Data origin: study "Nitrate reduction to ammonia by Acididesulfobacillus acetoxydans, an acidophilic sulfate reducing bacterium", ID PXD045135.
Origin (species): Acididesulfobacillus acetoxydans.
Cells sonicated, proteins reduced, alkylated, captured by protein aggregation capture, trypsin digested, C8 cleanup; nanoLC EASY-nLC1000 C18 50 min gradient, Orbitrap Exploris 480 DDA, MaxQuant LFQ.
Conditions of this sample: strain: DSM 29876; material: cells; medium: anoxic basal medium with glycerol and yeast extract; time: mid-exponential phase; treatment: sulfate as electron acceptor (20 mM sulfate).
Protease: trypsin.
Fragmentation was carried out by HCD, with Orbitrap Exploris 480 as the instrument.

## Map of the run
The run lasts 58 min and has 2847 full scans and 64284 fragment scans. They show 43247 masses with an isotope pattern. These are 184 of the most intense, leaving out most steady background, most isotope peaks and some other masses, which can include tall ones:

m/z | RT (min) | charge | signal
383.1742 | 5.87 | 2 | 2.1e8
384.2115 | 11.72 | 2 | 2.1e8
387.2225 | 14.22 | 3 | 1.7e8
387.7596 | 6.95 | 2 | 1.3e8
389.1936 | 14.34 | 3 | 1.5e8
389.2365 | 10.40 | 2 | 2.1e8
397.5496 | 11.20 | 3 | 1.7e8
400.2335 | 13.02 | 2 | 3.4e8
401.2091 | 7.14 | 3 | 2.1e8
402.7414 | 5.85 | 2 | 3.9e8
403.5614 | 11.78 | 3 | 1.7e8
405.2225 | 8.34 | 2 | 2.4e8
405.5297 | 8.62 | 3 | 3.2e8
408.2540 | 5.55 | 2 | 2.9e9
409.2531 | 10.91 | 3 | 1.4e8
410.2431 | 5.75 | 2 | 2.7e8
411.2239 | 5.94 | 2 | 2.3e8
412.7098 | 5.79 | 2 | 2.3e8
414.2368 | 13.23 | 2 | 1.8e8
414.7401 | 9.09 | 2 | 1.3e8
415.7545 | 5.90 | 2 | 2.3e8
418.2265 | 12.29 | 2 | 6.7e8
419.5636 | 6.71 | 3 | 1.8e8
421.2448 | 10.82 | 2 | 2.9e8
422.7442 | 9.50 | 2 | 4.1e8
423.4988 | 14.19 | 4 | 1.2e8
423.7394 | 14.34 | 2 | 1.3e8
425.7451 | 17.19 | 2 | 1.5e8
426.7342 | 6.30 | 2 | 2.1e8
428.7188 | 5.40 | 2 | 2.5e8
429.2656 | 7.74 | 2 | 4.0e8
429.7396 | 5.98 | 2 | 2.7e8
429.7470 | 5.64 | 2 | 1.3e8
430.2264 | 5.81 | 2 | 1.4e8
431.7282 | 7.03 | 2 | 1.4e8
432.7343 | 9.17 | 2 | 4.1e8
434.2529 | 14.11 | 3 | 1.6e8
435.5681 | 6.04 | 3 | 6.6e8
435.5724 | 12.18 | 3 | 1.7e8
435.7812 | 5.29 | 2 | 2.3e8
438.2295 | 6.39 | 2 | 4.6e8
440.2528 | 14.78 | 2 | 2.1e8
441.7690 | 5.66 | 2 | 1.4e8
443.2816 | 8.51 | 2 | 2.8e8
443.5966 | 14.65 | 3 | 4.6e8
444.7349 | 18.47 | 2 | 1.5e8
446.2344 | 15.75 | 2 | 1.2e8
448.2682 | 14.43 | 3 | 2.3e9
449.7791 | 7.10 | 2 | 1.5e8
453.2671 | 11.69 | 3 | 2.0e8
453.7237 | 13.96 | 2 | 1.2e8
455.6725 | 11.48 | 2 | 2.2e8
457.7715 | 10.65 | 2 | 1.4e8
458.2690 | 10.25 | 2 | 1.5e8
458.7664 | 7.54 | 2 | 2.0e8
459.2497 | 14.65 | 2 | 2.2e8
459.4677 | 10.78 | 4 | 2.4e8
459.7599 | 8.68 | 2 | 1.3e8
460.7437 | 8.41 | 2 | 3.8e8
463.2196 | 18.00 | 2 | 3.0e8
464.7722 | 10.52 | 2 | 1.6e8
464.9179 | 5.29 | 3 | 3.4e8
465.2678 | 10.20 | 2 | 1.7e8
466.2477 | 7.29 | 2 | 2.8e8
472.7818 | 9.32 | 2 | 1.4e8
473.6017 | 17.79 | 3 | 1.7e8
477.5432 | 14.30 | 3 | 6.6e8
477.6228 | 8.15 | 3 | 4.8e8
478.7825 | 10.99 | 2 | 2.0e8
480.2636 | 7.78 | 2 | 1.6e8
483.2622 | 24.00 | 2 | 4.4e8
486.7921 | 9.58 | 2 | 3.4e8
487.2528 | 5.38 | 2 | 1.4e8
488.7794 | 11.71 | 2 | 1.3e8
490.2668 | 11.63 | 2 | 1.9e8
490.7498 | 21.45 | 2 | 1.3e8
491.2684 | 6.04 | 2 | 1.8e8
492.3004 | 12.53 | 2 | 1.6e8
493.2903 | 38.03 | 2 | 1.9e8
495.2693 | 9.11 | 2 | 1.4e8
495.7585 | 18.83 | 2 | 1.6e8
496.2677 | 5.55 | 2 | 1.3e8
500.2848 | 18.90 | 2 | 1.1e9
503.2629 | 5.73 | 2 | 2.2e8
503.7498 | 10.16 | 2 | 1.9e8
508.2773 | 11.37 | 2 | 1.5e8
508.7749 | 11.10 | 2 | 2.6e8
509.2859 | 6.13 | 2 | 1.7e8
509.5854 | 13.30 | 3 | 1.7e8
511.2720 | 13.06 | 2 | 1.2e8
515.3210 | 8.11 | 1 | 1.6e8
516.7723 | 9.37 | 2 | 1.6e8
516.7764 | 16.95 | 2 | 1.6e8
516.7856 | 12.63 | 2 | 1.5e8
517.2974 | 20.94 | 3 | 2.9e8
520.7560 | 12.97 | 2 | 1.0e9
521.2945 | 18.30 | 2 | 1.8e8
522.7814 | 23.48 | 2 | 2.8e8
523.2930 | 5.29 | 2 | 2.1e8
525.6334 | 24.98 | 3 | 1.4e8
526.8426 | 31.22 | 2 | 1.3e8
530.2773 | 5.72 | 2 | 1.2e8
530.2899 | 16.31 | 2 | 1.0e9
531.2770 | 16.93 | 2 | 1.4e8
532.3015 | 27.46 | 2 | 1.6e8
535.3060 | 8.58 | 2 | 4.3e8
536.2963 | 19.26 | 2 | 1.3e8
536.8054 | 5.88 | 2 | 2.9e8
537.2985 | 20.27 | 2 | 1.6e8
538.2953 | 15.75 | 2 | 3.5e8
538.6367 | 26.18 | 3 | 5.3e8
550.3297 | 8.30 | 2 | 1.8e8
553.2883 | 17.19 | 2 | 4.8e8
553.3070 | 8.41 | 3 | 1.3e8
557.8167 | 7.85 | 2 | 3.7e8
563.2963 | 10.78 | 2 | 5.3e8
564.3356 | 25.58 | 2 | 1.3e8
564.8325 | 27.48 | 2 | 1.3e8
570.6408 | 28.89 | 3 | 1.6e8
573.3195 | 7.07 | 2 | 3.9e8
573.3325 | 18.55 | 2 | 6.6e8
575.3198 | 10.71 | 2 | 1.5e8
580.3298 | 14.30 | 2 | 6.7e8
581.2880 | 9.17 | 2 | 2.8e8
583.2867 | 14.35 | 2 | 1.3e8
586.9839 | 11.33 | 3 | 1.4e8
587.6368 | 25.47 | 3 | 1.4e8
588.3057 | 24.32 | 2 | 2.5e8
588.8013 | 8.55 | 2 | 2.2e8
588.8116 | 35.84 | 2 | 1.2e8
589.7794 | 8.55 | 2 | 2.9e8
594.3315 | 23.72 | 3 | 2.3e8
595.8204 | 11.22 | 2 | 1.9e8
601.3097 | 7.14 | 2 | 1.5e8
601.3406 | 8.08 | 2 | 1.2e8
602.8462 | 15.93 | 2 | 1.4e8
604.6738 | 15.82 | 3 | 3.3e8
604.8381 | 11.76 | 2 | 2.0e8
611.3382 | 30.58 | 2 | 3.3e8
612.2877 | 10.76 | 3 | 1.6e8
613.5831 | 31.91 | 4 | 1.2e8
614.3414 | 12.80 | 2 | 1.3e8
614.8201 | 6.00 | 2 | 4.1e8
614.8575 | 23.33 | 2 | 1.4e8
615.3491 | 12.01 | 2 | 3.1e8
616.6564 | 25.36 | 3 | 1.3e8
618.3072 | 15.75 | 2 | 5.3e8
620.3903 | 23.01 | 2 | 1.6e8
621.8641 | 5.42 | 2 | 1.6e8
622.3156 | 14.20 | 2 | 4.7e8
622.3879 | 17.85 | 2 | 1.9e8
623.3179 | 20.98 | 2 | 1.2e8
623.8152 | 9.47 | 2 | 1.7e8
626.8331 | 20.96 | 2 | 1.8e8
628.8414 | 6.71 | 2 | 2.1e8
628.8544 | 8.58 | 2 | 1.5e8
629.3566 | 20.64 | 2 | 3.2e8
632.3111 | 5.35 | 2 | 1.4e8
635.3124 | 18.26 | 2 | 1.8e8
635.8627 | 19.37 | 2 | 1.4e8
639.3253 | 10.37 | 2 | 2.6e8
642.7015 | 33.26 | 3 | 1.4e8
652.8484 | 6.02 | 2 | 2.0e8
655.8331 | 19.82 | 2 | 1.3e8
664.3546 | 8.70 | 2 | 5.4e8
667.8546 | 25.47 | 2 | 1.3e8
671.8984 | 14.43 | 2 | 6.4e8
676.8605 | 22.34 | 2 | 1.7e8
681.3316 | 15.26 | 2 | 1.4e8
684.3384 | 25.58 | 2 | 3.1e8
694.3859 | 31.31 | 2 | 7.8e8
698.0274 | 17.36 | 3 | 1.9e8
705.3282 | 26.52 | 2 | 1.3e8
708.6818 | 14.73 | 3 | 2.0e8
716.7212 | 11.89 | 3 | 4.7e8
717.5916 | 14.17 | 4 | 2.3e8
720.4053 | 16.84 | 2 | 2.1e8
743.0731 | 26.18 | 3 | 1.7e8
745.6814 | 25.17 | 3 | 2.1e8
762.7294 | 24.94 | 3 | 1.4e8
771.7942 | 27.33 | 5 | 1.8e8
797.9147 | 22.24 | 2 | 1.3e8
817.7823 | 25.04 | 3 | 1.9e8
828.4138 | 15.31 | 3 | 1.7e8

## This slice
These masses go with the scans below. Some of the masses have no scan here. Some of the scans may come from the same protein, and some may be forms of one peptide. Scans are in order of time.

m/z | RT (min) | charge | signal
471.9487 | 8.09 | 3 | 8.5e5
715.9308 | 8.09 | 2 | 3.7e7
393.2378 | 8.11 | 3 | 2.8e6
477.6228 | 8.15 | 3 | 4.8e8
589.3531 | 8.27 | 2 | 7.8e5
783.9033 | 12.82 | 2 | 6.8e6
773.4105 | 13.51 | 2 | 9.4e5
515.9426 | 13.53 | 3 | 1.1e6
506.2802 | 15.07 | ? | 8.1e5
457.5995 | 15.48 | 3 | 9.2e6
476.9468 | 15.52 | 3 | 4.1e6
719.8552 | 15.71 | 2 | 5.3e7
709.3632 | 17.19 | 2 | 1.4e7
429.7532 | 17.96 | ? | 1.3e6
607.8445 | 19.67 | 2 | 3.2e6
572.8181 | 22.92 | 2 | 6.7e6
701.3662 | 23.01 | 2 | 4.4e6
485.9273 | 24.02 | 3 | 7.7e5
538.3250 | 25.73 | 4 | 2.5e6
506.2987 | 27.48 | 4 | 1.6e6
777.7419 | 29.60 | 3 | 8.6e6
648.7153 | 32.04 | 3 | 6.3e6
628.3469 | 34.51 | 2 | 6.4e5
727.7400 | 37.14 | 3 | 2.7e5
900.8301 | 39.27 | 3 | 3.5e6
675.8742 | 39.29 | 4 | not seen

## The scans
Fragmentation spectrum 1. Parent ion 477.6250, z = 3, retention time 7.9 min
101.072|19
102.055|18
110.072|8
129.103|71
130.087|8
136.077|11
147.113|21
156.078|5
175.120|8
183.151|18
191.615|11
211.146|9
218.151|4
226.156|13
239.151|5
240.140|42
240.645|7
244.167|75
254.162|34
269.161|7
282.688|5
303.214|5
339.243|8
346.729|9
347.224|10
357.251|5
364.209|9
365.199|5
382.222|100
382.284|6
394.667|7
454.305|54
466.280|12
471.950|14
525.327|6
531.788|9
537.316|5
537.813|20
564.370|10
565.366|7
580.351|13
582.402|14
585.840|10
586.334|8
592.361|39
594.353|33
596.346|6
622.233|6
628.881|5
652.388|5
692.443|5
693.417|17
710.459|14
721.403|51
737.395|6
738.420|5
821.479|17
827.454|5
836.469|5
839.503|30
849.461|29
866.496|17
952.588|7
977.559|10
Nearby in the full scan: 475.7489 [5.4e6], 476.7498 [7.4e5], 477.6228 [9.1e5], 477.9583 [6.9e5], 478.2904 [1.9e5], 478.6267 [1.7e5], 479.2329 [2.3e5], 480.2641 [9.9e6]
Call: RPQPLEQKPLPK
Est. probability: 99%
Assignments: Imm-Q (101.072), Imm-E (102.055), y_1-H2O (129.103), y_1-NH3 (130.087), y_1 (147.113), int PL-CO (183.151), b_3²⁺ (191.615), int PL (211.146), y_2-H2O (226.156), b_4²⁺ (240.140), y_2 (244.167), b_2 (254.162), y_3-H2O (339.243), y_6-NH3²⁺ (347.224), y_3 (357.251), b_3-H2O (364.209), b_3-NH3 (365.199), b_3 (382.222), y_4 (454.305), precursor-NH3³⁺ (471.950), y_9²⁺ (525.327), b_9²⁺ (537.813), y_10-H2O²⁺ (580.351), y_5 (582.402), b_10-NH3²⁺ (585.840), b_5 (592.361), b_10²⁺ (594.353), int PLEQK (596.346), y_11-H2O²⁺ (628.881), y_6 (710.459), b_6 (721.403), y_7 (839.503), b_7 (849.461), y_8 (952.588), b_8 (977.559)

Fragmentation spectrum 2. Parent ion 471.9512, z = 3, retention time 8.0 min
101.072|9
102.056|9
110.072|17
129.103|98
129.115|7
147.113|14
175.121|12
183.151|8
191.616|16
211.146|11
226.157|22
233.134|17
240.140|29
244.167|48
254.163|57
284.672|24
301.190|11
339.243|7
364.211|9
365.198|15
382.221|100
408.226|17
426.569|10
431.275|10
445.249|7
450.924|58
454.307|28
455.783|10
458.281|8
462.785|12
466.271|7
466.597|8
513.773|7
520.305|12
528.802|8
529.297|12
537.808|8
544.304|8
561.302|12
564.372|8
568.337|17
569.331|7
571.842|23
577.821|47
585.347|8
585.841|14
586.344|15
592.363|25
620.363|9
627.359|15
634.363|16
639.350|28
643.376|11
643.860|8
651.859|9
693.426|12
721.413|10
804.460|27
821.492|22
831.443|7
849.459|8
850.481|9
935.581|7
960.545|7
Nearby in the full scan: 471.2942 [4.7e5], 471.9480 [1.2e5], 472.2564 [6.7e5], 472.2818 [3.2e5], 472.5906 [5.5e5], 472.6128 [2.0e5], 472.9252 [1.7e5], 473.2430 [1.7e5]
Compared with scan 1, the neutral mass is about 17.02 Da lighter. Recurring here: scan 1's b_3, b_3²⁺, b_4²⁺, b_5, b_6, y_1, y_2 and y_4. Moved by the same mass, divided by the ion's charge: that scan's b_8 to 960.545, b_9²⁺ to 529.297, b_10²⁺ to 585.841, y_6 to 693.426, y_8 to 935.581.
Call: RPQPLEQ[-17.0265]KPLPK
Est. probability: 70%
Assignments: Imm-Q (101.072), Imm-E (102.056), y_1-H2O (129.103), a_1 (129.115), y_1 (147.113), int PL-CO (183.151), b_3²⁺ (191.616), int PL (211.146), y_2-H2O (226.157), b_4²⁺ (240.140), y_2 (244.167), b_2 (254.163), y_3-H2O (339.243), b_3-H2O (364.211), b_3-NH3 (365.198), b_3 (382.221), y_4 (454.307), precursor-NH3³⁺ (466.271), b_9²⁺ (529.297), y_10-H2O²⁺ (571.842), b_10²⁺ (585.841), b_10²⁺ 13C (586.344), b_5 (592.363), y_11-H2O²⁺ (620.363), b_11²⁺ (634.363), y_6 (693.426), b_6 (721.413), y_7-H2O (804.460), y_8 (935.581), b_8 (960.545)

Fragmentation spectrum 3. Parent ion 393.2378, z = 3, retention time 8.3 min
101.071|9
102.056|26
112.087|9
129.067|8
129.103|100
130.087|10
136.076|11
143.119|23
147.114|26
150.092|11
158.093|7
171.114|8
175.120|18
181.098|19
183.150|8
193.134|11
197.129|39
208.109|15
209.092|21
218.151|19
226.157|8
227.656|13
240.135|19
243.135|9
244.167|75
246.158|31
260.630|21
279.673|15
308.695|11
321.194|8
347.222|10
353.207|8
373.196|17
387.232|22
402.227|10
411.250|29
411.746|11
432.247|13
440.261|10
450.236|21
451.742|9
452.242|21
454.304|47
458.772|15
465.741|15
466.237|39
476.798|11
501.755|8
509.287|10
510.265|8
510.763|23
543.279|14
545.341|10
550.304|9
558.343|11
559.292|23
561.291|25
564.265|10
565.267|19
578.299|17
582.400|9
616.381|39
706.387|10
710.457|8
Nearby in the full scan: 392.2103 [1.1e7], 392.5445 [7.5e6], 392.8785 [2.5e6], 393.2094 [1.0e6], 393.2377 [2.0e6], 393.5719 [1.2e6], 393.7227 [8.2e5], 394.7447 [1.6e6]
Against scan 1, the neutral mass is about 253.16 Da lighter. Recurring here: scan 1's y_1, y_2, y_4, y_5 and y_6.
Call: QPLEQKPLPK
Est. probability: 99%
Assignments: a_1 (101.071), Imm-E (102.056), y_1-H2O (129.103), y_1-NH3 (130.087), y_1 (147.114), b_2-H2O (208.109), b_2-NH3 (209.092), y_2-H2O (226.157), y_4²⁺ (227.656), y_2 (244.167), b_3-H2O (321.194), y_6-NH3²⁺ (347.222), precursor-H2O³⁺ (387.232), b_7-H2O²⁺ (402.227), y_7-H2O²⁺ (411.250), y_7-NH3²⁺ (411.746), b_4-H2O (450.236), y_4 (454.304), b_8-H2O²⁺ (458.772), y_8²⁺ (476.798), b_5-H2O (578.299), y_5 (582.400), b_6-H2O (706.387), y_6 (710.457)

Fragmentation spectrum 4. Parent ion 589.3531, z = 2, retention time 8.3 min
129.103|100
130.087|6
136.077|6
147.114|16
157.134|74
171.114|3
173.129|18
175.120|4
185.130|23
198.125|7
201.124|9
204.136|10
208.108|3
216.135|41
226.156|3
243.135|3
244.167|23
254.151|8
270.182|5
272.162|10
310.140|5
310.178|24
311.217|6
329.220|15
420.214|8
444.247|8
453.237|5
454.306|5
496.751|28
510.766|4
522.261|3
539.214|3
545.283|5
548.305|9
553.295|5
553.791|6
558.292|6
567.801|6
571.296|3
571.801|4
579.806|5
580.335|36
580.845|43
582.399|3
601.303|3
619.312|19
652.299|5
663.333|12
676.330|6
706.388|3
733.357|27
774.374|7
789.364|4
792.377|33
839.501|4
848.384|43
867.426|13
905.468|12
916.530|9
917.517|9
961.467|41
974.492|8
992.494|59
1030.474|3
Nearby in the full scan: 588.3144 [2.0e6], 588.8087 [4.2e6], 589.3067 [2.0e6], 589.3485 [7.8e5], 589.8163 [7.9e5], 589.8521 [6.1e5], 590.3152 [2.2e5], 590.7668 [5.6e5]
The same neutral mass as scan 3, at another charge and at about the same time. The peaks in common include that scan's y_1, y_2, y_4 and y_5.
Call: QPLEQKPLPK
Est. probability: 80%
Assignments: y_1-H2O (129.103), y_1-NH3 (130.087), y_1 (147.114), a_2 (198.125), b_2-H2O (208.108), y_2-H2O (226.156), y_2 (244.167), y_4 (454.306), precursor-NH3²⁺ (580.845), y_5 (582.399), b_6-H2O (706.388), y_7 (839.501), b_8-H2O (916.530), b_8-NH3 (917.517)

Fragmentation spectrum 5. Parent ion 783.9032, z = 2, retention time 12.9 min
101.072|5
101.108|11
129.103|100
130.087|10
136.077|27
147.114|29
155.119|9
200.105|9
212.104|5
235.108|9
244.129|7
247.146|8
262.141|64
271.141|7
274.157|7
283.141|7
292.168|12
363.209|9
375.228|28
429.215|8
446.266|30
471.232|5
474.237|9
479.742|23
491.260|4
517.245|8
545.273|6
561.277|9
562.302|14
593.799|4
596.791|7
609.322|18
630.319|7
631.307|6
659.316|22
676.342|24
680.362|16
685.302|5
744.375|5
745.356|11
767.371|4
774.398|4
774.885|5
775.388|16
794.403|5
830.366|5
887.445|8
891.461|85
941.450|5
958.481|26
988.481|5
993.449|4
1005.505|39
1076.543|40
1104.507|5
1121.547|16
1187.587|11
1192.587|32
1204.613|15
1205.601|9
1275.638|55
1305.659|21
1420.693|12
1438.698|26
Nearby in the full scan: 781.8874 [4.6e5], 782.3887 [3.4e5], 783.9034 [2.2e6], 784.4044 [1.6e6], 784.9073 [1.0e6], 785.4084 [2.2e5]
Call: KYAQANPNAYAIDK
Est. probability: 99%
Assignments: Imm-Q (101.072), a_1 (101.108), y_1-H2O (129.103), y_1-NH3 (130.087), Imm-Y (136.077), y_1 (147.114), int AQ (200.105), int NP (212.104), int YA (235.108), y_2-H2O (244.129), y_2 (262.141), int AQA (271.141), b_2-H2O (274.157), int ANP (283.141), b_2 (292.168), b_3 (363.209), y_3 (375.228), y_4 (446.266), b_9-NH3²⁺ (471.232), b_4-NH3 (474.237), b_9²⁺ (479.742), b_4 (491.260), int PNAYA (517.245), b_5-NH3 (545.273), b_10²⁺ (561.277), b_5 (562.302), y_11-H2O²⁺ (593.799), b_11²⁺ (596.791), y_5 (609.322), b_6-NH3 (659.316), b_6 (676.342), y_6 (680.362), precursor-H2O²⁺ (774.885), precursor-NH3²⁺ (775.388), y_7 (794.403), b_8 (887.445), y_8 (891.461), b_9-NH3 (941.450), b_9 (958.481), y_9-NH3 (988.481), y_9 (1005.505), y_10 (1076.543), b_10-NH3 (1104.507), b_10 (1121.547), y_11-NH3 (1187.587), b_11 (1192.587), y_11 (1204.613), y_12 (1275.638), b_12 (1305.659), b_13 (1420.693), y_13 (1438.698)

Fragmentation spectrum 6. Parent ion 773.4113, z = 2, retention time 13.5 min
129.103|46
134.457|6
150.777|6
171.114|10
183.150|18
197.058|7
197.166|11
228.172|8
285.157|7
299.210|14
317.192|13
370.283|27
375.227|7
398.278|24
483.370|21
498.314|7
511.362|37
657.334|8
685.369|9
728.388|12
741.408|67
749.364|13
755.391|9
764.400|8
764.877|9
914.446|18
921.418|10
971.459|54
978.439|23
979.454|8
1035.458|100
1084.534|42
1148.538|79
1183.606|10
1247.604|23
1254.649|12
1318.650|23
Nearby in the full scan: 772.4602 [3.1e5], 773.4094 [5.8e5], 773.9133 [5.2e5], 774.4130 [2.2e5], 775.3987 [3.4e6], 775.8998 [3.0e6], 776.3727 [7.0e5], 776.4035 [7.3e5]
Call: KVAVIGGGDVAM[+15.9949]DAAR
Est. probability: 99%
Assignments: int VA (171.114), b_2 (228.172), int IGGG (285.157), b_3 (299.210), y_3 (317.192), a_4 (370.283), b_4 (398.278), a_5 (483.370), b_5 (511.362), y_7-CH4SO (685.369), precursor-CH4SO²⁺ (741.408), y_7 (749.364), precursor-H2O²⁺ (764.400), y_9 (921.418), y_11-CH4SO (971.459), y_10 (978.439), y_11 (1035.458), y_12 (1148.538), y_13-CH4SO (1183.606), y_13 (1247.604), y_14-CH4SO (1254.649), y_14 (1318.650)

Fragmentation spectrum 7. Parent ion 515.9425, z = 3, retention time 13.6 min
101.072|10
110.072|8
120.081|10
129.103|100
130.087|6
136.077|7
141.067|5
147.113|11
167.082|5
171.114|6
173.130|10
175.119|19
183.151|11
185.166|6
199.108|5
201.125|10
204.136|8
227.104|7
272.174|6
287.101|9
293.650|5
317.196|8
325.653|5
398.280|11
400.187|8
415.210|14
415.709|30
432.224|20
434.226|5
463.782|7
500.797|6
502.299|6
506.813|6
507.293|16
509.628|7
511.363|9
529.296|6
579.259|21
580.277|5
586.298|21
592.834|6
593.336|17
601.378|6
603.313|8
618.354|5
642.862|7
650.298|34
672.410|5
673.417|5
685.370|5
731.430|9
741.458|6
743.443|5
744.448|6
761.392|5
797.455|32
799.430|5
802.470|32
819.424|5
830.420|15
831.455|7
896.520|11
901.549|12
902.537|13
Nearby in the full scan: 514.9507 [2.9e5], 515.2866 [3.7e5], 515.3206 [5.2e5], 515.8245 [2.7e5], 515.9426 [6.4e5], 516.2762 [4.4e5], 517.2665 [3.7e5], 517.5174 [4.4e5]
Same neutral mass as scan 6, at another charge and at about the same time. Shared peaks include scan 6's b_4, b_5 and y_3.
Call: KVAVIGGGDVAM[+15.9949]DAAR
Est. probability: 99%
Assignments: y_1 (175.119), int GGGD (287.101), y_6-CH4SO²⁺ (293.650), y_3 (317.196), y_6²⁺ (325.653), b_4 (398.280), y_4 (432.224), b_5 (511.363), y_5 (579.259), y_6-CH4SO (586.298), y_6 (650.298), y_7-CH4SO (685.370), b_9 (797.455), b_10 (896.520)
Another precursor seems to contribute: KVALALTEGK (2+, m/z 515.32): y_1 (147.113), y_2 (204.136), y_4 (434.226), y_6 (618.354), y_7 (731.430), y_8 (802.470)

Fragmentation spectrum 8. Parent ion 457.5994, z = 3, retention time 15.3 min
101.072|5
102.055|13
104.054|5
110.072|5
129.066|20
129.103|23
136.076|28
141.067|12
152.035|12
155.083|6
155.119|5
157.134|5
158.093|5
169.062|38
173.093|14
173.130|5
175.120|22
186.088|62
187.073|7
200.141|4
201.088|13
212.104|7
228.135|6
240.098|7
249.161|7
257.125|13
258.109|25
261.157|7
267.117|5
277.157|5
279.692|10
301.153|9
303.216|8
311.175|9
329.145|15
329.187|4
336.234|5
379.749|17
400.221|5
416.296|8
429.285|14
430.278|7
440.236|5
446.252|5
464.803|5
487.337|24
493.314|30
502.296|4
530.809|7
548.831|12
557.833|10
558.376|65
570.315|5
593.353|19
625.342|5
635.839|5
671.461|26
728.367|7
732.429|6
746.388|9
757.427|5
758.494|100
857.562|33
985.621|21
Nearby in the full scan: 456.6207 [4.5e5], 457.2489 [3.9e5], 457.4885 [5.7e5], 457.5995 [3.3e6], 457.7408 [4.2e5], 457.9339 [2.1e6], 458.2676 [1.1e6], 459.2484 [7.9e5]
Call: GQAEGAVSIAAIKR
Est. probability: 99%
Assignments: Imm-Q (101.072), Imm-E (102.055), int GA (129.066), a_2 (158.093), b_2-NH3 (169.062), int AE-CO (173.093), y_1 (175.120), b_2 (186.088), int EG (187.073), y_3-NH3²⁺ (200.141), int AE (201.088), int GAV (228.135), b_3-NH3 (240.098), b_3 (257.125), int AEG (258.109), y_5²⁺ (279.692), y_2 (303.216), int QAE (329.145), y_6²⁺ (336.234), y_7²⁺ (379.749), y_3 (416.296), y_8²⁺ (429.285), y_9²⁺ (464.803), y_4 (487.337), y_10²⁺ (493.314), y_11-H2O²⁺ (548.831), y_11²⁺ (557.833), y_5 (558.376), y_12²⁺ (593.353), y_6 (671.461), y_7 (758.494), y_8 (857.562), y_10 (985.621)

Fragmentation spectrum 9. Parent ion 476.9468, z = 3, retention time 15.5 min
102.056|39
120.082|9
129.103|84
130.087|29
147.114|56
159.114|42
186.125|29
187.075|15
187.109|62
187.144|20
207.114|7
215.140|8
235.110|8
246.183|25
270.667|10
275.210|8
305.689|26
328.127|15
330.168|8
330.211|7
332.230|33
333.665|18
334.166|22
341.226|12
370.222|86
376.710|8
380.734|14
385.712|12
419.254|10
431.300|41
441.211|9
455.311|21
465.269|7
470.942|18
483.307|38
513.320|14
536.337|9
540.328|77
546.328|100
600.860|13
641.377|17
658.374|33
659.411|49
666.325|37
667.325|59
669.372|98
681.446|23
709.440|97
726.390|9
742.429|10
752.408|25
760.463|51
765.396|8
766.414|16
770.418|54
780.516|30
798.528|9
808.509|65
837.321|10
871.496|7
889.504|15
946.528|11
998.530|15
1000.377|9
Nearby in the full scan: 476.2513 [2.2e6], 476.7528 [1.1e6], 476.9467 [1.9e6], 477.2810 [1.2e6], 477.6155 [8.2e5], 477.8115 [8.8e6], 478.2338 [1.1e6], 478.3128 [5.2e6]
Call: RVNLGETLDVGKK
Est. probability: 99%
Assignments: Imm-E (102.056), y_1-H2O (129.103), y_1-NH3 (130.087), y_1 (147.114), int GK (186.125), int TL-CO (187.144), int TL (215.140), b_5²⁺ (270.667), y_2 (275.210), int TLD (330.168), y_6²⁺ (330.211), y_3 (332.230), b_3 (370.222), b_7-H2O²⁺ (376.710), y_7²⁺ (380.734), b_7²⁺ (385.712), y_4 (431.300), a_4 (455.311), precursor-H2O³⁺ (470.942), b_4 (483.307), b_5 (540.328), y_5 (546.328), a_6 (641.377), y_6 (659.411), b_6 (669.372), a_7 (742.429), b_7-H2O (752.408), y_7 (760.463), b_7 (770.418), y_8-H2O (871.496), y_8 (889.504), y_9 (946.528), b_9 (998.530)
Another precursor seems to contribute: SVVPQLHGD (2+, m/z 476.25): b_2 (187.109), y_3 (328.127), y_4 (441.211), y_6 (666.325), y_7 (765.396)

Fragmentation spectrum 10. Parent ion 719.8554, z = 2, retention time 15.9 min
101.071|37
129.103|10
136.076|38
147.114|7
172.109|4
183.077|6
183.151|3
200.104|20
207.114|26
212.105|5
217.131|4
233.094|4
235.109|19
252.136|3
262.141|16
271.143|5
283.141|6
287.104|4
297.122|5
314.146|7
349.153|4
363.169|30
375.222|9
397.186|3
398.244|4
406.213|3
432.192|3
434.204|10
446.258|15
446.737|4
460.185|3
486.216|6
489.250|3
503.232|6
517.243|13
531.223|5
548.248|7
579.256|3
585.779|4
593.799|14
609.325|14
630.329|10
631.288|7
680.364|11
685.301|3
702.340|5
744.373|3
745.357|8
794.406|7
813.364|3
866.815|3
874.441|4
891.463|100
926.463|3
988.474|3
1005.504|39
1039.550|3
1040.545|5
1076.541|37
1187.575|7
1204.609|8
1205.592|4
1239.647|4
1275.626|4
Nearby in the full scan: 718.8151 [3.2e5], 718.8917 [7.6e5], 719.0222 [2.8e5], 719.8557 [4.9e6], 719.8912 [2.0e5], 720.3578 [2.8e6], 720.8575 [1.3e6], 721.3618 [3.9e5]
Against scan 5, this peptide measures about 128.10 Da lighter. Recurring here: scan 5's y_5, y_6, y_7, y_8, y_9, y_10, y_11 and y_12. Moved by the same mass: scan 5's b_3 to 235.109 (b_2 here), b_4 to 363.169 (b_3 here), b_5 to 434.204 (b_4 here), b_6 to 548.248 (b_5 here).
Call: YAQANPNAYAIDK
Est. probability: 99%
Assignments: Imm-Q (101.071), y_1-H2O (129.103), Imm-Y (136.076), y_1 (147.114), int AQ-CO (172.109), int AQ (200.104), a_2 (207.114), int NP (212.105), b_2 (235.109), y_2 (262.141), int AQA (271.143), int ANP (283.141), int QAN (314.146), int NAY (349.153), b_3 (363.169), y_3 (375.222), int ANPN (397.186), a_4 (406.213), b_4 (434.204), y_4 (446.258), int PNAYA (517.243), b_5-NH3 (531.223), b_5 (548.248), y_11-H2O²⁺ (593.799), y_5 (609.325), int PNAYAI (630.329), y_6 (680.364), y_7 (794.406), b_8-NH3 (813.364), y_8-NH3 (874.441), y_8 (891.463), y_9-NH3 (988.474), y_9 (1005.504), y_10 (1076.541), y_11-NH3 (1187.575), y_11 (1204.609), y_12 (1275.626)

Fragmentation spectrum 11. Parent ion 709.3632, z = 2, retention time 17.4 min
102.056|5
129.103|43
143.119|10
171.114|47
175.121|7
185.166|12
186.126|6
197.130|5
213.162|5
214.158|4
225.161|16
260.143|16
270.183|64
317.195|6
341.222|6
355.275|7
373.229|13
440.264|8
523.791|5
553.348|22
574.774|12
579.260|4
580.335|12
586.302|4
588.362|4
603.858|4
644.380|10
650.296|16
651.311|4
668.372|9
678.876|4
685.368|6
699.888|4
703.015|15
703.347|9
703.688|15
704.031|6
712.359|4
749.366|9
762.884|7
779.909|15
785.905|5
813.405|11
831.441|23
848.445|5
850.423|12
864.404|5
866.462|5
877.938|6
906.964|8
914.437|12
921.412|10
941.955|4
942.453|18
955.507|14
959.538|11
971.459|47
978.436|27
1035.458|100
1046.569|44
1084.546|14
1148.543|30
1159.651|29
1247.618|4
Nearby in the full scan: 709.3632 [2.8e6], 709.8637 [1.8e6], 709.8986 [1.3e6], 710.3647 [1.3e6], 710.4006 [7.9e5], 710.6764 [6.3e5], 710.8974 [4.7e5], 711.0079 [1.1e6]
Against scan 7, the neutral mass is about 128.09 Da lighter. Recurring here: scan 7's y_1, y_3, y_5 and y_6. Shifted by that mass: scan 7's b_4 to 270.183 (b_3 here).
Call: VAVIGGGDVAM[+15.9949]DAAR
Est. probability: 99%
Assignments: a_2 (143.119), b_2 (171.114), y_1 (175.121), b_3 (270.183), y_3 (317.195), int AVIG (341.222), y_12²⁺ (574.774), y_5 (579.260), y_6-CH4SO (586.302), y_6 (650.296), y_14-NH3²⁺ (651.311), y_7-CH4SO (685.368), y_7 (749.366), y_10-CH4SO (914.437), y_9 (921.412), y_11-CH4SO (971.459), y_10 (978.436), y_11 (1035.458), y_12-CH4SO (1084.546), y_12 (1148.543), y_13 (1247.618)
Another precursor seems to contribute: MKISKYDLPAPR (2+, m/z 709.90): b_2 (260.143), b_3 (373.229), y_4 (440.264), y_5 (553.348), y_6 (668.372), y_7 (831.441), y_8 (959.538), y_9 (1046.569), y_10 (1159.651)

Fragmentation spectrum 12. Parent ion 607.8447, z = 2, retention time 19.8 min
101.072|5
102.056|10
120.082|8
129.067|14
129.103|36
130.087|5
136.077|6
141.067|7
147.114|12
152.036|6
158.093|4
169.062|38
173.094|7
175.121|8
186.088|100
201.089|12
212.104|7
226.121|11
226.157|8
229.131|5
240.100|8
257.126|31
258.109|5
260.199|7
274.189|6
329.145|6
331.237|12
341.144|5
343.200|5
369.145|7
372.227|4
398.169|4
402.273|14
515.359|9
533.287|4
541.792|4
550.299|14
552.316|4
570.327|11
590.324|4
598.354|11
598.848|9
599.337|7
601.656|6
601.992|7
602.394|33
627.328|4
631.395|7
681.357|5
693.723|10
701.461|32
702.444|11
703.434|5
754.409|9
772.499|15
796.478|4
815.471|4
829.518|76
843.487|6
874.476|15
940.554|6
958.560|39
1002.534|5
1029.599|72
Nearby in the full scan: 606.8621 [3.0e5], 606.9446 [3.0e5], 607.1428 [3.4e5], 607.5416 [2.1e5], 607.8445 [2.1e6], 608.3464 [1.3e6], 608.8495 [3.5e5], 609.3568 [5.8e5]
Relative to scan 8, this peptide measures about 156.10 Da lighter. Shared peaks include that scan's b_2 and b_3. Moved by the same mass: scan 8's y_2 to 147.114 (y_1 here), y_3 to 260.199 (y_2 here), y_4 to 331.237 (y_3 here), y_5 to 402.273 (y_4 here), y_6 to 515.359 (y_5 here).
Call: GQAEGAVSIAAIK
Est. probability: 99%
Assignments: Imm-Q (101.072), Imm-E (102.056), int GA (129.067), y_1-H2O (129.103), y_1-NH3 (130.087), y_1 (147.114), a_2 (158.093), b_2-NH3 (169.062), int AE-CO (173.094), b_2 (186.088), int AE (201.089), a_3 (229.131), b_3-NH3 (240.100), b_3 (257.126), int AEG (258.109), y_2 (260.199), int QAE (329.145), y_3 (331.237), int SIAA (343.200), b_4-NH3 (369.145), y_4 (402.273), y_5 (515.359), y_12-H2O²⁺ (570.327), precursor-NH3²⁺ (599.337), y_6 (602.394), y_7 (701.461), y_8 (772.499), y_9 (829.518), y_10-H2O (940.554), y_10 (958.560), y_11 (1029.599)

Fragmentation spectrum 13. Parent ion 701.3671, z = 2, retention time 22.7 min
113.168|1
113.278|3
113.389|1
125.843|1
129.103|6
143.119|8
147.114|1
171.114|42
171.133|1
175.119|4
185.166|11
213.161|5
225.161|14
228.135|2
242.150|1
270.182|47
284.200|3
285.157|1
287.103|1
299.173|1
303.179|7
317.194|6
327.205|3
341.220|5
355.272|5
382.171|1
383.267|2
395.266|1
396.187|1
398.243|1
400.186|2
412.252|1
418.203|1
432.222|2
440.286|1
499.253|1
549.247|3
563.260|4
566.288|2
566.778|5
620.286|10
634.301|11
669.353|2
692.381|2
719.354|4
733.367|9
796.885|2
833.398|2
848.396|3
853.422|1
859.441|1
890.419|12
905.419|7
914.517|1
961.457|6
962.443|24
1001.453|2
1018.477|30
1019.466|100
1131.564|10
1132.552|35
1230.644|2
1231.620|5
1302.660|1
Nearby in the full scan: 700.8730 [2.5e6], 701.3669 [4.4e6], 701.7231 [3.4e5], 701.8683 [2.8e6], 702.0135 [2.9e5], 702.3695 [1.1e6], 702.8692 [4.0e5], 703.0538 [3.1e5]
Compared with scan 11, this peptide measures about 15.99 Da lighter. Shared peaks include scan 11's b_2, b_3, y_1 and y_3. Shifted by that mass: that scan's y_5 to 563.260, y_6 to 634.301, y_7 to 733.367, y_9 to 905.419, y_10 to 962.443.
Call: VAVIGGGDVAMDAAR
Est. probability: 99%
Assignments: a_2 (143.119), b_2 (171.114), y_1 (175.119), int VI-CO (185.166), int VI (213.161), int IGG (228.135), b_3 (270.182), int AVI (284.200), int IGGG (285.157), int GGGD (287.103), y_3 (317.194), int VIGG (327.205), int AVIG (341.220), a_4 (355.272), b_4 (383.267), y_4 (432.222), b_5 (440.286), y_5 (563.260), y_12²⁺ (566.778), y_6 (634.301), b_8 (669.353), y_7 (733.367), y_8 (848.396), y_9 (905.419), y_10 (962.443), y_11-H2O (1001.453), y_11 (1019.466), y_12 (1132.552), y_13 (1231.620), y_14 (1302.660)

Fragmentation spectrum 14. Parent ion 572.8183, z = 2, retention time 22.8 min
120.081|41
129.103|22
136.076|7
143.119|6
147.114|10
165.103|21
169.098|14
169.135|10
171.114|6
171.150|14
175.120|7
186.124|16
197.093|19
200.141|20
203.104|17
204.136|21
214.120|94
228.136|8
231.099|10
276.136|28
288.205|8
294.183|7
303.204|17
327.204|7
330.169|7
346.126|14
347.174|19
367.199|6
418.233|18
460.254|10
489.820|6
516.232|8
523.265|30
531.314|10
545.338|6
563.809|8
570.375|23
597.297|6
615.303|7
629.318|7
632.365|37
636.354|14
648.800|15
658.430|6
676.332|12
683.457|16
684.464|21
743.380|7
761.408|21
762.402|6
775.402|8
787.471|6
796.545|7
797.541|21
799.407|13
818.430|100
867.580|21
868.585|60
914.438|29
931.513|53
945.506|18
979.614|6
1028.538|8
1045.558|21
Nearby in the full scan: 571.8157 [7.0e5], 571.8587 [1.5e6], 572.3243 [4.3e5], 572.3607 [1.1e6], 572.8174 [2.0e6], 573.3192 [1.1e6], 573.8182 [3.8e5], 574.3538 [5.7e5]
Call: VNLGETLDVGK
Est. probability: 99%
Assignments: y_1-H2O (129.103), int LG-CO (143.119), y_1 (147.114), int LG (171.114), a_2 (186.124), b_2-NH3 (197.093), int NL-CO (200.141), int ET-CO (203.104), y_2 (204.136), b_2 (214.120), int NL (228.136), int ET (231.099), y_3 (303.204), b_3 (327.204), int TLD (330.169), b_4-NH3 (367.199), y_4 (418.233), y_5 (531.314), precursor-H2O²⁺ (563.809), b_6-NH3 (597.297), y_6 (632.365), y_7 (761.408), y_8 (818.430), y_9 (931.513), y_10-NH3 (1028.538), y_10 (1045.558)
Another precursor seems to contribute: VVGLVTDGDLR (2+, m/z 572.32): y_1 (175.120), y_2 (288.205), y_4 (460.254), y_6 (676.332), y_7 (775.402), y_9 (945.506)

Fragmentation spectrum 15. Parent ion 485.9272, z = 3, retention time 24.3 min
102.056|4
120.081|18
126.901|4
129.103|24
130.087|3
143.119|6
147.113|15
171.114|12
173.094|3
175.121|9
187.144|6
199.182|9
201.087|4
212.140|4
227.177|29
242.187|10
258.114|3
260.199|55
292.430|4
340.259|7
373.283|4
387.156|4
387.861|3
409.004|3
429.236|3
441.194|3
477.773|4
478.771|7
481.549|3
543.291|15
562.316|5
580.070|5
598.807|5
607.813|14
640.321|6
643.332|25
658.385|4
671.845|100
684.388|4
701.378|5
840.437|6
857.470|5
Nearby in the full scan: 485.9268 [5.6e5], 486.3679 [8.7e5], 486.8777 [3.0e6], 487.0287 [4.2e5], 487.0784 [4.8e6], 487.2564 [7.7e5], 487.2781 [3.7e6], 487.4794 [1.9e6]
Call: LGAEEVTVYYRR
Est. probability: 99%
Assignments: Imm-E (102.056), a_2 (143.119), b_2 (171.114), int AE-CO (173.094), y_1 (175.121), int AE (201.087), y_6²⁺ (429.236), y_7²⁺ (478.771), y_8²⁺ (543.291), y_9-H2O²⁺ (598.807), y_9²⁺ (607.813), y_4-NH3 (640.321), y_10²⁺ (643.332), y_11²⁺ (671.845), y_6-NH3 (840.437), y_6 (857.470)

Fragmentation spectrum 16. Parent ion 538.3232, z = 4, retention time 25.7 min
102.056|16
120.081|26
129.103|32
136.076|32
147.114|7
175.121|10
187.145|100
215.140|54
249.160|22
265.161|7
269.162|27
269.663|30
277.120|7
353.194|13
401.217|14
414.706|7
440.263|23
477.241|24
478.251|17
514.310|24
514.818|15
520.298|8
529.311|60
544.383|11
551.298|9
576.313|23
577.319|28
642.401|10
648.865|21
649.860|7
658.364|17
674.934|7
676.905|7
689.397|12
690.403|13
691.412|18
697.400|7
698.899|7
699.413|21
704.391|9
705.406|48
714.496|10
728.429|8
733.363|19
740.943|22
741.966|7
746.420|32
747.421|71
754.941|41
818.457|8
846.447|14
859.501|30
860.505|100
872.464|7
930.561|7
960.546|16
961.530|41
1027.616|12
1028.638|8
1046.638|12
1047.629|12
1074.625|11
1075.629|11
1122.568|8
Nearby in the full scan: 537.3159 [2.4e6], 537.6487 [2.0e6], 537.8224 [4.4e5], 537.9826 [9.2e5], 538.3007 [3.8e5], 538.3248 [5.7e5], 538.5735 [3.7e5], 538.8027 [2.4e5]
Call: RFLGDNVQRPLLVLPERK
Est. probability: 90%
Assignments: Imm-E (102.056), Imm-F (120.081), y_1-H2O (129.103), y_1 (147.114), y_4²⁺ (265.161), y_4 (529.311), y_5 (642.401), b_11²⁺ (648.865), y_11²⁺ (674.934), b_12²⁺ (705.406), b_13-NH3²⁺ (746.420), b_13²⁺ (754.941), precursor²⁺ (1075.629)
Another precursor seems to contribute: TILGLVSSQR (2+, m/z 537.32): y_1 (175.121), b_2 (215.140), y_4 (477.241), y_5 (576.313), y_6 (689.397), y_8 (859.501)

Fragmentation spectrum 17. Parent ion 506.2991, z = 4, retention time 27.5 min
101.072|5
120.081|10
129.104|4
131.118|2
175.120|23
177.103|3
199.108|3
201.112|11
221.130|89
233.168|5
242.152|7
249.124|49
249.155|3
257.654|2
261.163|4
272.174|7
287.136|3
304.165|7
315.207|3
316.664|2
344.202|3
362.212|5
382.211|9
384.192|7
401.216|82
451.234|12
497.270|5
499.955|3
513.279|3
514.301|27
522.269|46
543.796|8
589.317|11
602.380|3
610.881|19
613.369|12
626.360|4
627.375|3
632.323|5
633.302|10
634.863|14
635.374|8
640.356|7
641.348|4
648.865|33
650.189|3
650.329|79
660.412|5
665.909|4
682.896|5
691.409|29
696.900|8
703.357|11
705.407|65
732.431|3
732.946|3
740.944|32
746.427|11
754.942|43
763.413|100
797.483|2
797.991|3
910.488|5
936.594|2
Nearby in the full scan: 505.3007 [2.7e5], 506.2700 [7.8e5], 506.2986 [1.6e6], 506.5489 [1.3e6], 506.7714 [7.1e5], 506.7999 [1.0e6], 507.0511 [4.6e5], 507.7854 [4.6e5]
Compared with scan 16, the neutral mass is about 128.10 Da lighter. The peaks in common include scan 16's b_11²⁺, b_12²⁺ and b_13²⁺. Shifted by that mass, divided by the ion's charge: scan 16's y_4 to 401.216 (y_3 here), y_4²⁺ to 201.112 (y_3²⁺ here), y_5 to 514.301 (y_4 here), y_11²⁺ to 610.881 (y_10²⁺ here).
Call: RFLGDNVQRPLLVLPER
Est. probability: 99%
Assignments: Imm-Q (101.072), Imm-F (120.081), y_1 (175.120), y_3²⁺ (201.112), int FL-CO (233.168), y_4²⁺ (257.654), int FL (261.163), y_2-NH3 (287.136), y_2 (304.165), y_3-NH3 (384.192), y_3 (401.216), y_4-NH3 (497.270), y_4 (514.301), b_9²⁺ (543.796), b_5 (589.317), y_10²⁺ (610.881), y_5 (613.369), b_11-NH3²⁺ (640.356), b_11²⁺ (648.865), y_11²⁺ (660.412), b_12-NH3²⁺ (696.900), b_6 (703.357), b_12²⁺ (705.407), b_13-NH3²⁺ (746.427), b_13²⁺ (754.942), y_8 (936.594)
Another precursor seems to contribute: TFIQAFER (2+, m/z 506.27): b_2 (249.124), b_3 (362.212), y_3 (451.234), y_4 (522.269), y_5 (650.329), y_6 (763.413), y_7 (910.488)

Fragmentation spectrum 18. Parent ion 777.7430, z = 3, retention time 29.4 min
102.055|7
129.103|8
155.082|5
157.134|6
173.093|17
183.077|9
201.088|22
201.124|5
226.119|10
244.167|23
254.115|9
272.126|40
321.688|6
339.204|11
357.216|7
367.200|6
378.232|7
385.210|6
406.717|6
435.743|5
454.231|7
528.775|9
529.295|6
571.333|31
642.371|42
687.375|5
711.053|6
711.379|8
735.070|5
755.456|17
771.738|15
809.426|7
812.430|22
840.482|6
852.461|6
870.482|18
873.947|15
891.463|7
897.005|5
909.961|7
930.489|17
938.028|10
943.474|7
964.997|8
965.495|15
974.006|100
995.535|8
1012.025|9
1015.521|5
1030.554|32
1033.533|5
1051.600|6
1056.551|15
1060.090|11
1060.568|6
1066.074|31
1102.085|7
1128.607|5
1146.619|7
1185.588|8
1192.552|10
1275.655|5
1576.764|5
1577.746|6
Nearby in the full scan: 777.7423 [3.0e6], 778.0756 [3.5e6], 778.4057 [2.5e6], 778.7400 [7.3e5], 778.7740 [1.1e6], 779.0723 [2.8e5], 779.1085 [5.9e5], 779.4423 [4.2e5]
Call: EAAISIERYLEGEDLAGNRPK
Est. probability: 99%
Assignments: a_1 (102.055), y_1-H2O (129.103), a_2 (173.093), b_2-H2O (183.077), b_2 (201.088), int IS (201.124), y_2 (244.167), b_3-H2O (254.115), b_3 (272.126), y_6²⁺ (321.688), a_4 (357.216), b_4-H2O (367.200), y_7²⁺ (378.232), b_4 (385.210), b_8²⁺ (435.743), b_5-H2O (454.231), y_10²⁺ (528.775), y_5 (571.333), y_6 (642.371), y_7 (755.456), precursor-H2O³⁺ (771.738), y_14²⁺ (809.426), b_8-H2O (852.461), b_8 (870.482), y_15²⁺ (873.947), y_16²⁺ (930.489), y_17-H2O²⁺ (964.997), y_17-NH3²⁺ (965.495), y_17²⁺ (974.006), b_9-H2O (1015.521), y_18²⁺ (1030.554), b_9 (1033.533), y_10 (1056.551), y_19²⁺ (1066.074), b_10-H2O (1128.607), b_10 (1146.619), y_11 (1185.588), b_11 (1275.655), b_14 (1576.764)

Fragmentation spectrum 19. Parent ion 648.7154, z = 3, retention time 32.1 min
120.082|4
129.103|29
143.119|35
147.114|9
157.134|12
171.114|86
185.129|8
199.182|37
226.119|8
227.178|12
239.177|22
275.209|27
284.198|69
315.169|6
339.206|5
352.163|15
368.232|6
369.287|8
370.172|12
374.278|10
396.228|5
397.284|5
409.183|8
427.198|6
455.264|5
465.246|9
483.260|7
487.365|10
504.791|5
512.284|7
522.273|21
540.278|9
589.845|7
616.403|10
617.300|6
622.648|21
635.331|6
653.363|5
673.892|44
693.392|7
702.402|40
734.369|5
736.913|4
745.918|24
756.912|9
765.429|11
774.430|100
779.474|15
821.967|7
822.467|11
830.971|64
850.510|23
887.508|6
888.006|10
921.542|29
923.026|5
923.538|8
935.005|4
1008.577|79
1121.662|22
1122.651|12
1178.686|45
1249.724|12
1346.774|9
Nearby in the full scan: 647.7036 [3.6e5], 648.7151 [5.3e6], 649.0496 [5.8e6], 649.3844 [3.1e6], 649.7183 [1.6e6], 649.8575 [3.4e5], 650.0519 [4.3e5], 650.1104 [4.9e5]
Call: VAIIGSGPAGLSAAYELVKK
Est. probability: 99%
Assignments: y_1-H2O (129.103), a_2 (143.119), y_1 (147.114), int AI-CO (157.134), b_2 (171.114), int AI (185.129), int II-CO (199.182), int GPA (226.119), int II (227.178), y_2 (275.209), b_3 (284.198), int IGSG (315.169), int PAGL (339.206), a_4 (369.287), y_3 (374.278), b_4 (397.284), y_4 (487.365), y_9²⁺ (504.791), y_11²⁺ (589.845), y_5 (616.403), y_13²⁺ (673.892), y_14-H2O²⁺ (693.392), y_14²⁺ (702.402), y_15-H2O²⁺ (736.913), y_15²⁺ (745.918), y_16-H2O²⁺ (765.429), y_16²⁺ (774.430), y_6 (779.474), y_17-H2O²⁺ (821.967), y_17-H2O²⁺ 13C (822.467), y_17²⁺ (830.971), y_7 (850.510), y_18²⁺ (887.508), y_18²⁺ 13C (888.006), y_8 (921.542), y_19²⁺ (923.026), y_9 (1008.577), y_10 (1121.662), y_11 (1178.686), y_12 (1249.724), y_13 (1346.774)

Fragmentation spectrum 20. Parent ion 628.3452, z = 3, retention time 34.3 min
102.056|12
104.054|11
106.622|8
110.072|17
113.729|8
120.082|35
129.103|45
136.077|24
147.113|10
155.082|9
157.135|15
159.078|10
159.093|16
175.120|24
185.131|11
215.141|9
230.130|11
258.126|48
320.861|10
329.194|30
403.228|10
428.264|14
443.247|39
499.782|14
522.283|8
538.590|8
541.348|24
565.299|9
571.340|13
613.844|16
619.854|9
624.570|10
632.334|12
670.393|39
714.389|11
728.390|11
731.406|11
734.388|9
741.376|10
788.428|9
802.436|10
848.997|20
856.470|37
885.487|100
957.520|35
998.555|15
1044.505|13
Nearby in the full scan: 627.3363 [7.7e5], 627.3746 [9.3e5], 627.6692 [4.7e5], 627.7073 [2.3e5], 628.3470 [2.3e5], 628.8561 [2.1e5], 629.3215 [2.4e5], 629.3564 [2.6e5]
Call: SALRLGAEEVTVYYRR
Est. probability: 90%
Assignments: Imm-E (102.056), Imm-Y (136.077), b_2 (159.078), y_1 (175.120), b_4 (428.264), b_5 (541.348), b_12²⁺ (613.844), y_12²⁺ (728.390)
Another precursor seems to contribute: LSVTWELVPGR (2+, m/z 628.86): y_3 (329.194), y_6 (670.393), y_7 (856.470), y_8 (957.520)

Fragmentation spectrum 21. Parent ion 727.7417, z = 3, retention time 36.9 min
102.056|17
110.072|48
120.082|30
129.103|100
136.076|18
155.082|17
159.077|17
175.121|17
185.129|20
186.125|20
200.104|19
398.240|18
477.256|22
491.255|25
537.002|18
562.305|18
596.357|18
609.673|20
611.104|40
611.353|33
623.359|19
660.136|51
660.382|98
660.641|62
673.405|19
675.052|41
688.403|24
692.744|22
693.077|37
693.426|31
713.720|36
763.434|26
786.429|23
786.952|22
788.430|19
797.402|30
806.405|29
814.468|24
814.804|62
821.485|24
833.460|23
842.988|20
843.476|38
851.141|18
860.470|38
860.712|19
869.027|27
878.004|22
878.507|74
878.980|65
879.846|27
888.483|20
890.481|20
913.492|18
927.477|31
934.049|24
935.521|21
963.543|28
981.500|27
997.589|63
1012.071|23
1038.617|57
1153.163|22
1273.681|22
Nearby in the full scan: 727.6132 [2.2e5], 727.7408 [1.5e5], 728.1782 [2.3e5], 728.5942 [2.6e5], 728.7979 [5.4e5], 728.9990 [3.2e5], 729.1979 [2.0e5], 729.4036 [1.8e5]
Call: TGPGIAIQAVAEGKEAAISIER
Est. probability: 90%
Assignments: Imm-E (102.056), b_2 (159.077), y_1 (175.121), y_20³⁺ (675.052), y_6 (688.403), y_15²⁺ (786.429), y_8 (888.483), y_19²⁺ (963.543), y_20²⁺ (1012.071), y_12 (1273.681)

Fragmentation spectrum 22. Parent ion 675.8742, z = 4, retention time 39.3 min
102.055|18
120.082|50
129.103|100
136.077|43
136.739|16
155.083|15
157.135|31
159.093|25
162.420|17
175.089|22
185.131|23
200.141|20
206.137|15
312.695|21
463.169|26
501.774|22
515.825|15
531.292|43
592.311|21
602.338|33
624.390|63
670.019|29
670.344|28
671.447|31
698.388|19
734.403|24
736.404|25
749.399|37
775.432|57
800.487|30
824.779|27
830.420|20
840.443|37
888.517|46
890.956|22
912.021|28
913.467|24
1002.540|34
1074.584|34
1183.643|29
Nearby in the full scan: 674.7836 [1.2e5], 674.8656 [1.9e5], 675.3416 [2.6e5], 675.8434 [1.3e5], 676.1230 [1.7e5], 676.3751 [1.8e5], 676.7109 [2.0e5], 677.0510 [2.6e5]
Call: TKQGTIATDPVTLATSIPGVFAGGEIR
Est. probability: 60%
Assignments: Imm-E (102.055), Imm-F (120.082), y_10²⁺ (501.774), y_5 (531.292), y_7 (749.399), y_10 (1002.540)

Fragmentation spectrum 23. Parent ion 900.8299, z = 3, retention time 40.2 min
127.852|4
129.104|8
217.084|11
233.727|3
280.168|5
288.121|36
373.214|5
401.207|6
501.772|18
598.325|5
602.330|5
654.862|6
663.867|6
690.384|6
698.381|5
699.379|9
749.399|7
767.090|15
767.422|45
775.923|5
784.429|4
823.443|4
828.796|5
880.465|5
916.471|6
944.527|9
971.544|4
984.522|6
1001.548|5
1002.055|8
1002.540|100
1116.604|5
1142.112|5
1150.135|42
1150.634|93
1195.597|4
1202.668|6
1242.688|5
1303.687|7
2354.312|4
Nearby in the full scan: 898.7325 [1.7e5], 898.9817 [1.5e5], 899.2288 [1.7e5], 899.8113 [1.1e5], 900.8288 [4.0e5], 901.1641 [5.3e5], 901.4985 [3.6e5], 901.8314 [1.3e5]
Call: TKQGTIATDPVTLATSIPGVFAGGEIR
Est. probability: 90%
Assignments: int ATD (288.121), y_10²⁺ (501.772), b_12-H2O²⁺ (598.325), y_6 (602.330), b_13-H2O²⁺ (654.862), b_13²⁺ (663.867), b_14-H2O²⁺ (690.384), b_14²⁺ (699.379), y_7 (749.399), b_8-NH3 (784.429), b_9 (916.471), y_10-H2O (984.522), y_10 (1002.540), y_12 (1202.668), y_13 (1303.687)

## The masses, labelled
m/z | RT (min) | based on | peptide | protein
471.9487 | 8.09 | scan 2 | RPQPLEQ[-17.0265]KPLPK (uncertain) | Dihydroprymidine dehydrogenase domain II, 4Fe-4S cluster (A0A8S0WRH5), if the peptide is right
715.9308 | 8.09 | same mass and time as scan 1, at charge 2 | RPQPLEQKPLPK | Dihydroprymidine dehydrogenase domain II, 4Fe-4S cluster (A0A8S0WRH5)
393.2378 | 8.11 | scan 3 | QPLEQKPLPK | Dihydroprymidine dehydrogenase domain II, 4Fe-4S cluster (A0A8S0WRH5)
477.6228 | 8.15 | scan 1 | RPQPLEQKPLPK | Dihydroprymidine dehydrogenase domain II, 4Fe-4S cluster (A0A8S0WRH5)
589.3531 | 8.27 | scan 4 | QPLEQKPLPK (uncertain) | Dihydroprymidine dehydrogenase domain II, 4Fe-4S cluster (A0A8S0WRH5), if the peptide is right
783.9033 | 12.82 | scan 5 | KYAQANPNAYAIDK | Dihydroprymidine dehydrogenase domain II, 4Fe-4S cluster (A0A8S0WRH5)
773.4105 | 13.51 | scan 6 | KVAVIGGGDVAM[+15.9949]DAAR | Dihydroprymidine dehydrogenase domain II, 4Fe-4S cluster (A0A8S0WRH5)
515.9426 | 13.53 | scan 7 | KVAVIGGGDVAM[+15.9949]DAAR | Dihydroprymidine dehydrogenase domain II, 4Fe-4S cluster (A0A8S0WRH5)
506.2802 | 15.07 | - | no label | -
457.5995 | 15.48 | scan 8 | GQAEGAVSIAAIKR | Dihydroprymidine dehydrogenase domain II, 4Fe-4S cluster (A0A8S0WRH5)
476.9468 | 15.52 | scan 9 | RVNLGETLDVGKK | Dihydroprymidine dehydrogenase domain II, 4Fe-4S cluster (A0A8S0WRH5)
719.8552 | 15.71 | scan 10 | YAQANPNAYAIDK | Dihydroprymidine dehydrogenase domain II, 4Fe-4S cluster (A0A8S0WRH5)
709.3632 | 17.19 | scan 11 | VAVIGGGDVAM[+15.9949]DAAR | Dihydroprymidine dehydrogenase domain II, 4Fe-4S cluster (A0A8S0WRH5)
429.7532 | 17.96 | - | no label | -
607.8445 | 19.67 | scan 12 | GQAEGAVSIAAIK | Dihydroprymidine dehydrogenase domain II, 4Fe-4S cluster (A0A8S0WRH5)
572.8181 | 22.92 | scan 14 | VNLGETLDVGK | Dihydroprymidine dehydrogenase domain II, 4Fe-4S cluster (A0A8S0WRH5)
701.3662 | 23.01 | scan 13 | VAVIGGGDVAMDAAR | Dihydroprymidine dehydrogenase domain II, 4Fe-4S cluster (A0A8S0WRH5)
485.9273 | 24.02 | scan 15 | LGAEEVTVYYRR | Dihydroprymidine dehydrogenase domain II, 4Fe-4S cluster (A0A8S0WRH5)
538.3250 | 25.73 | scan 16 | RFLGDNVQRPLLVLPERK | Dihydroprymidine dehydrogenase domain II, 4Fe-4S cluster (A0A8S0WRH5)
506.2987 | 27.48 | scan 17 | RFLGDNVQRPLLVLPER | Dihydroprymidine dehydrogenase domain II, 4Fe-4S cluster (A0A8S0WRH5)
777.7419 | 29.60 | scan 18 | EAAISIERYLEGEDLAGNRPK | Dihydroprymidine dehydrogenase domain II, 4Fe-4S cluster (A0A8S0WRH5)
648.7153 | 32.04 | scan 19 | VAIIGSGPAGLSAAYELVKK | Dihydroprymidine dehydrogenase domain II, 4Fe-4S cluster (A0A8S0WRH5)
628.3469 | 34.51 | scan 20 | SALRLGAEEVTVYYRR | Dihydroprymidine dehydrogenase domain II, 4Fe-4S cluster (A0A8S0WRH5)
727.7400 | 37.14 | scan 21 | TGPGIAIQAVAEGKEAAISIER | Dihydroprymidine dehydrogenase domain II, 4Fe-4S cluster (A0A8S0WRH5)
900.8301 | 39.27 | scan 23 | TKQGTIATDPVTLATSIPGVFAGGEIR | Dihydroprymidine dehydrogenase domain II, 4Fe-4S cluster (A0A8S0WRH5)
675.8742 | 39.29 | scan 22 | TKQGTIATDPVTLATSIPGVFAGGEIR (uncertain) | Dihydroprymidine dehydrogenase domain II, 4Fe-4S cluster (A0A8S0WRH5), if the peptide is right

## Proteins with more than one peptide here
- Scans 1, 3, 5, 6, 7, 8, 9, 10, 11, 12, 13, 14, 15, 16, 17, 18, 19, 20, 21 and 23: 18 peptides of Dihydroprymidine dehydrogenase domain II, 4Fe-4S cluster (DEACI_4127, A0A8S0WRH5). These scans cover residues 145-158, 218-248, 252-271, 370-413 and 507-580 of its 1471 residues. Scans 2, 4 and 22 may belong here too.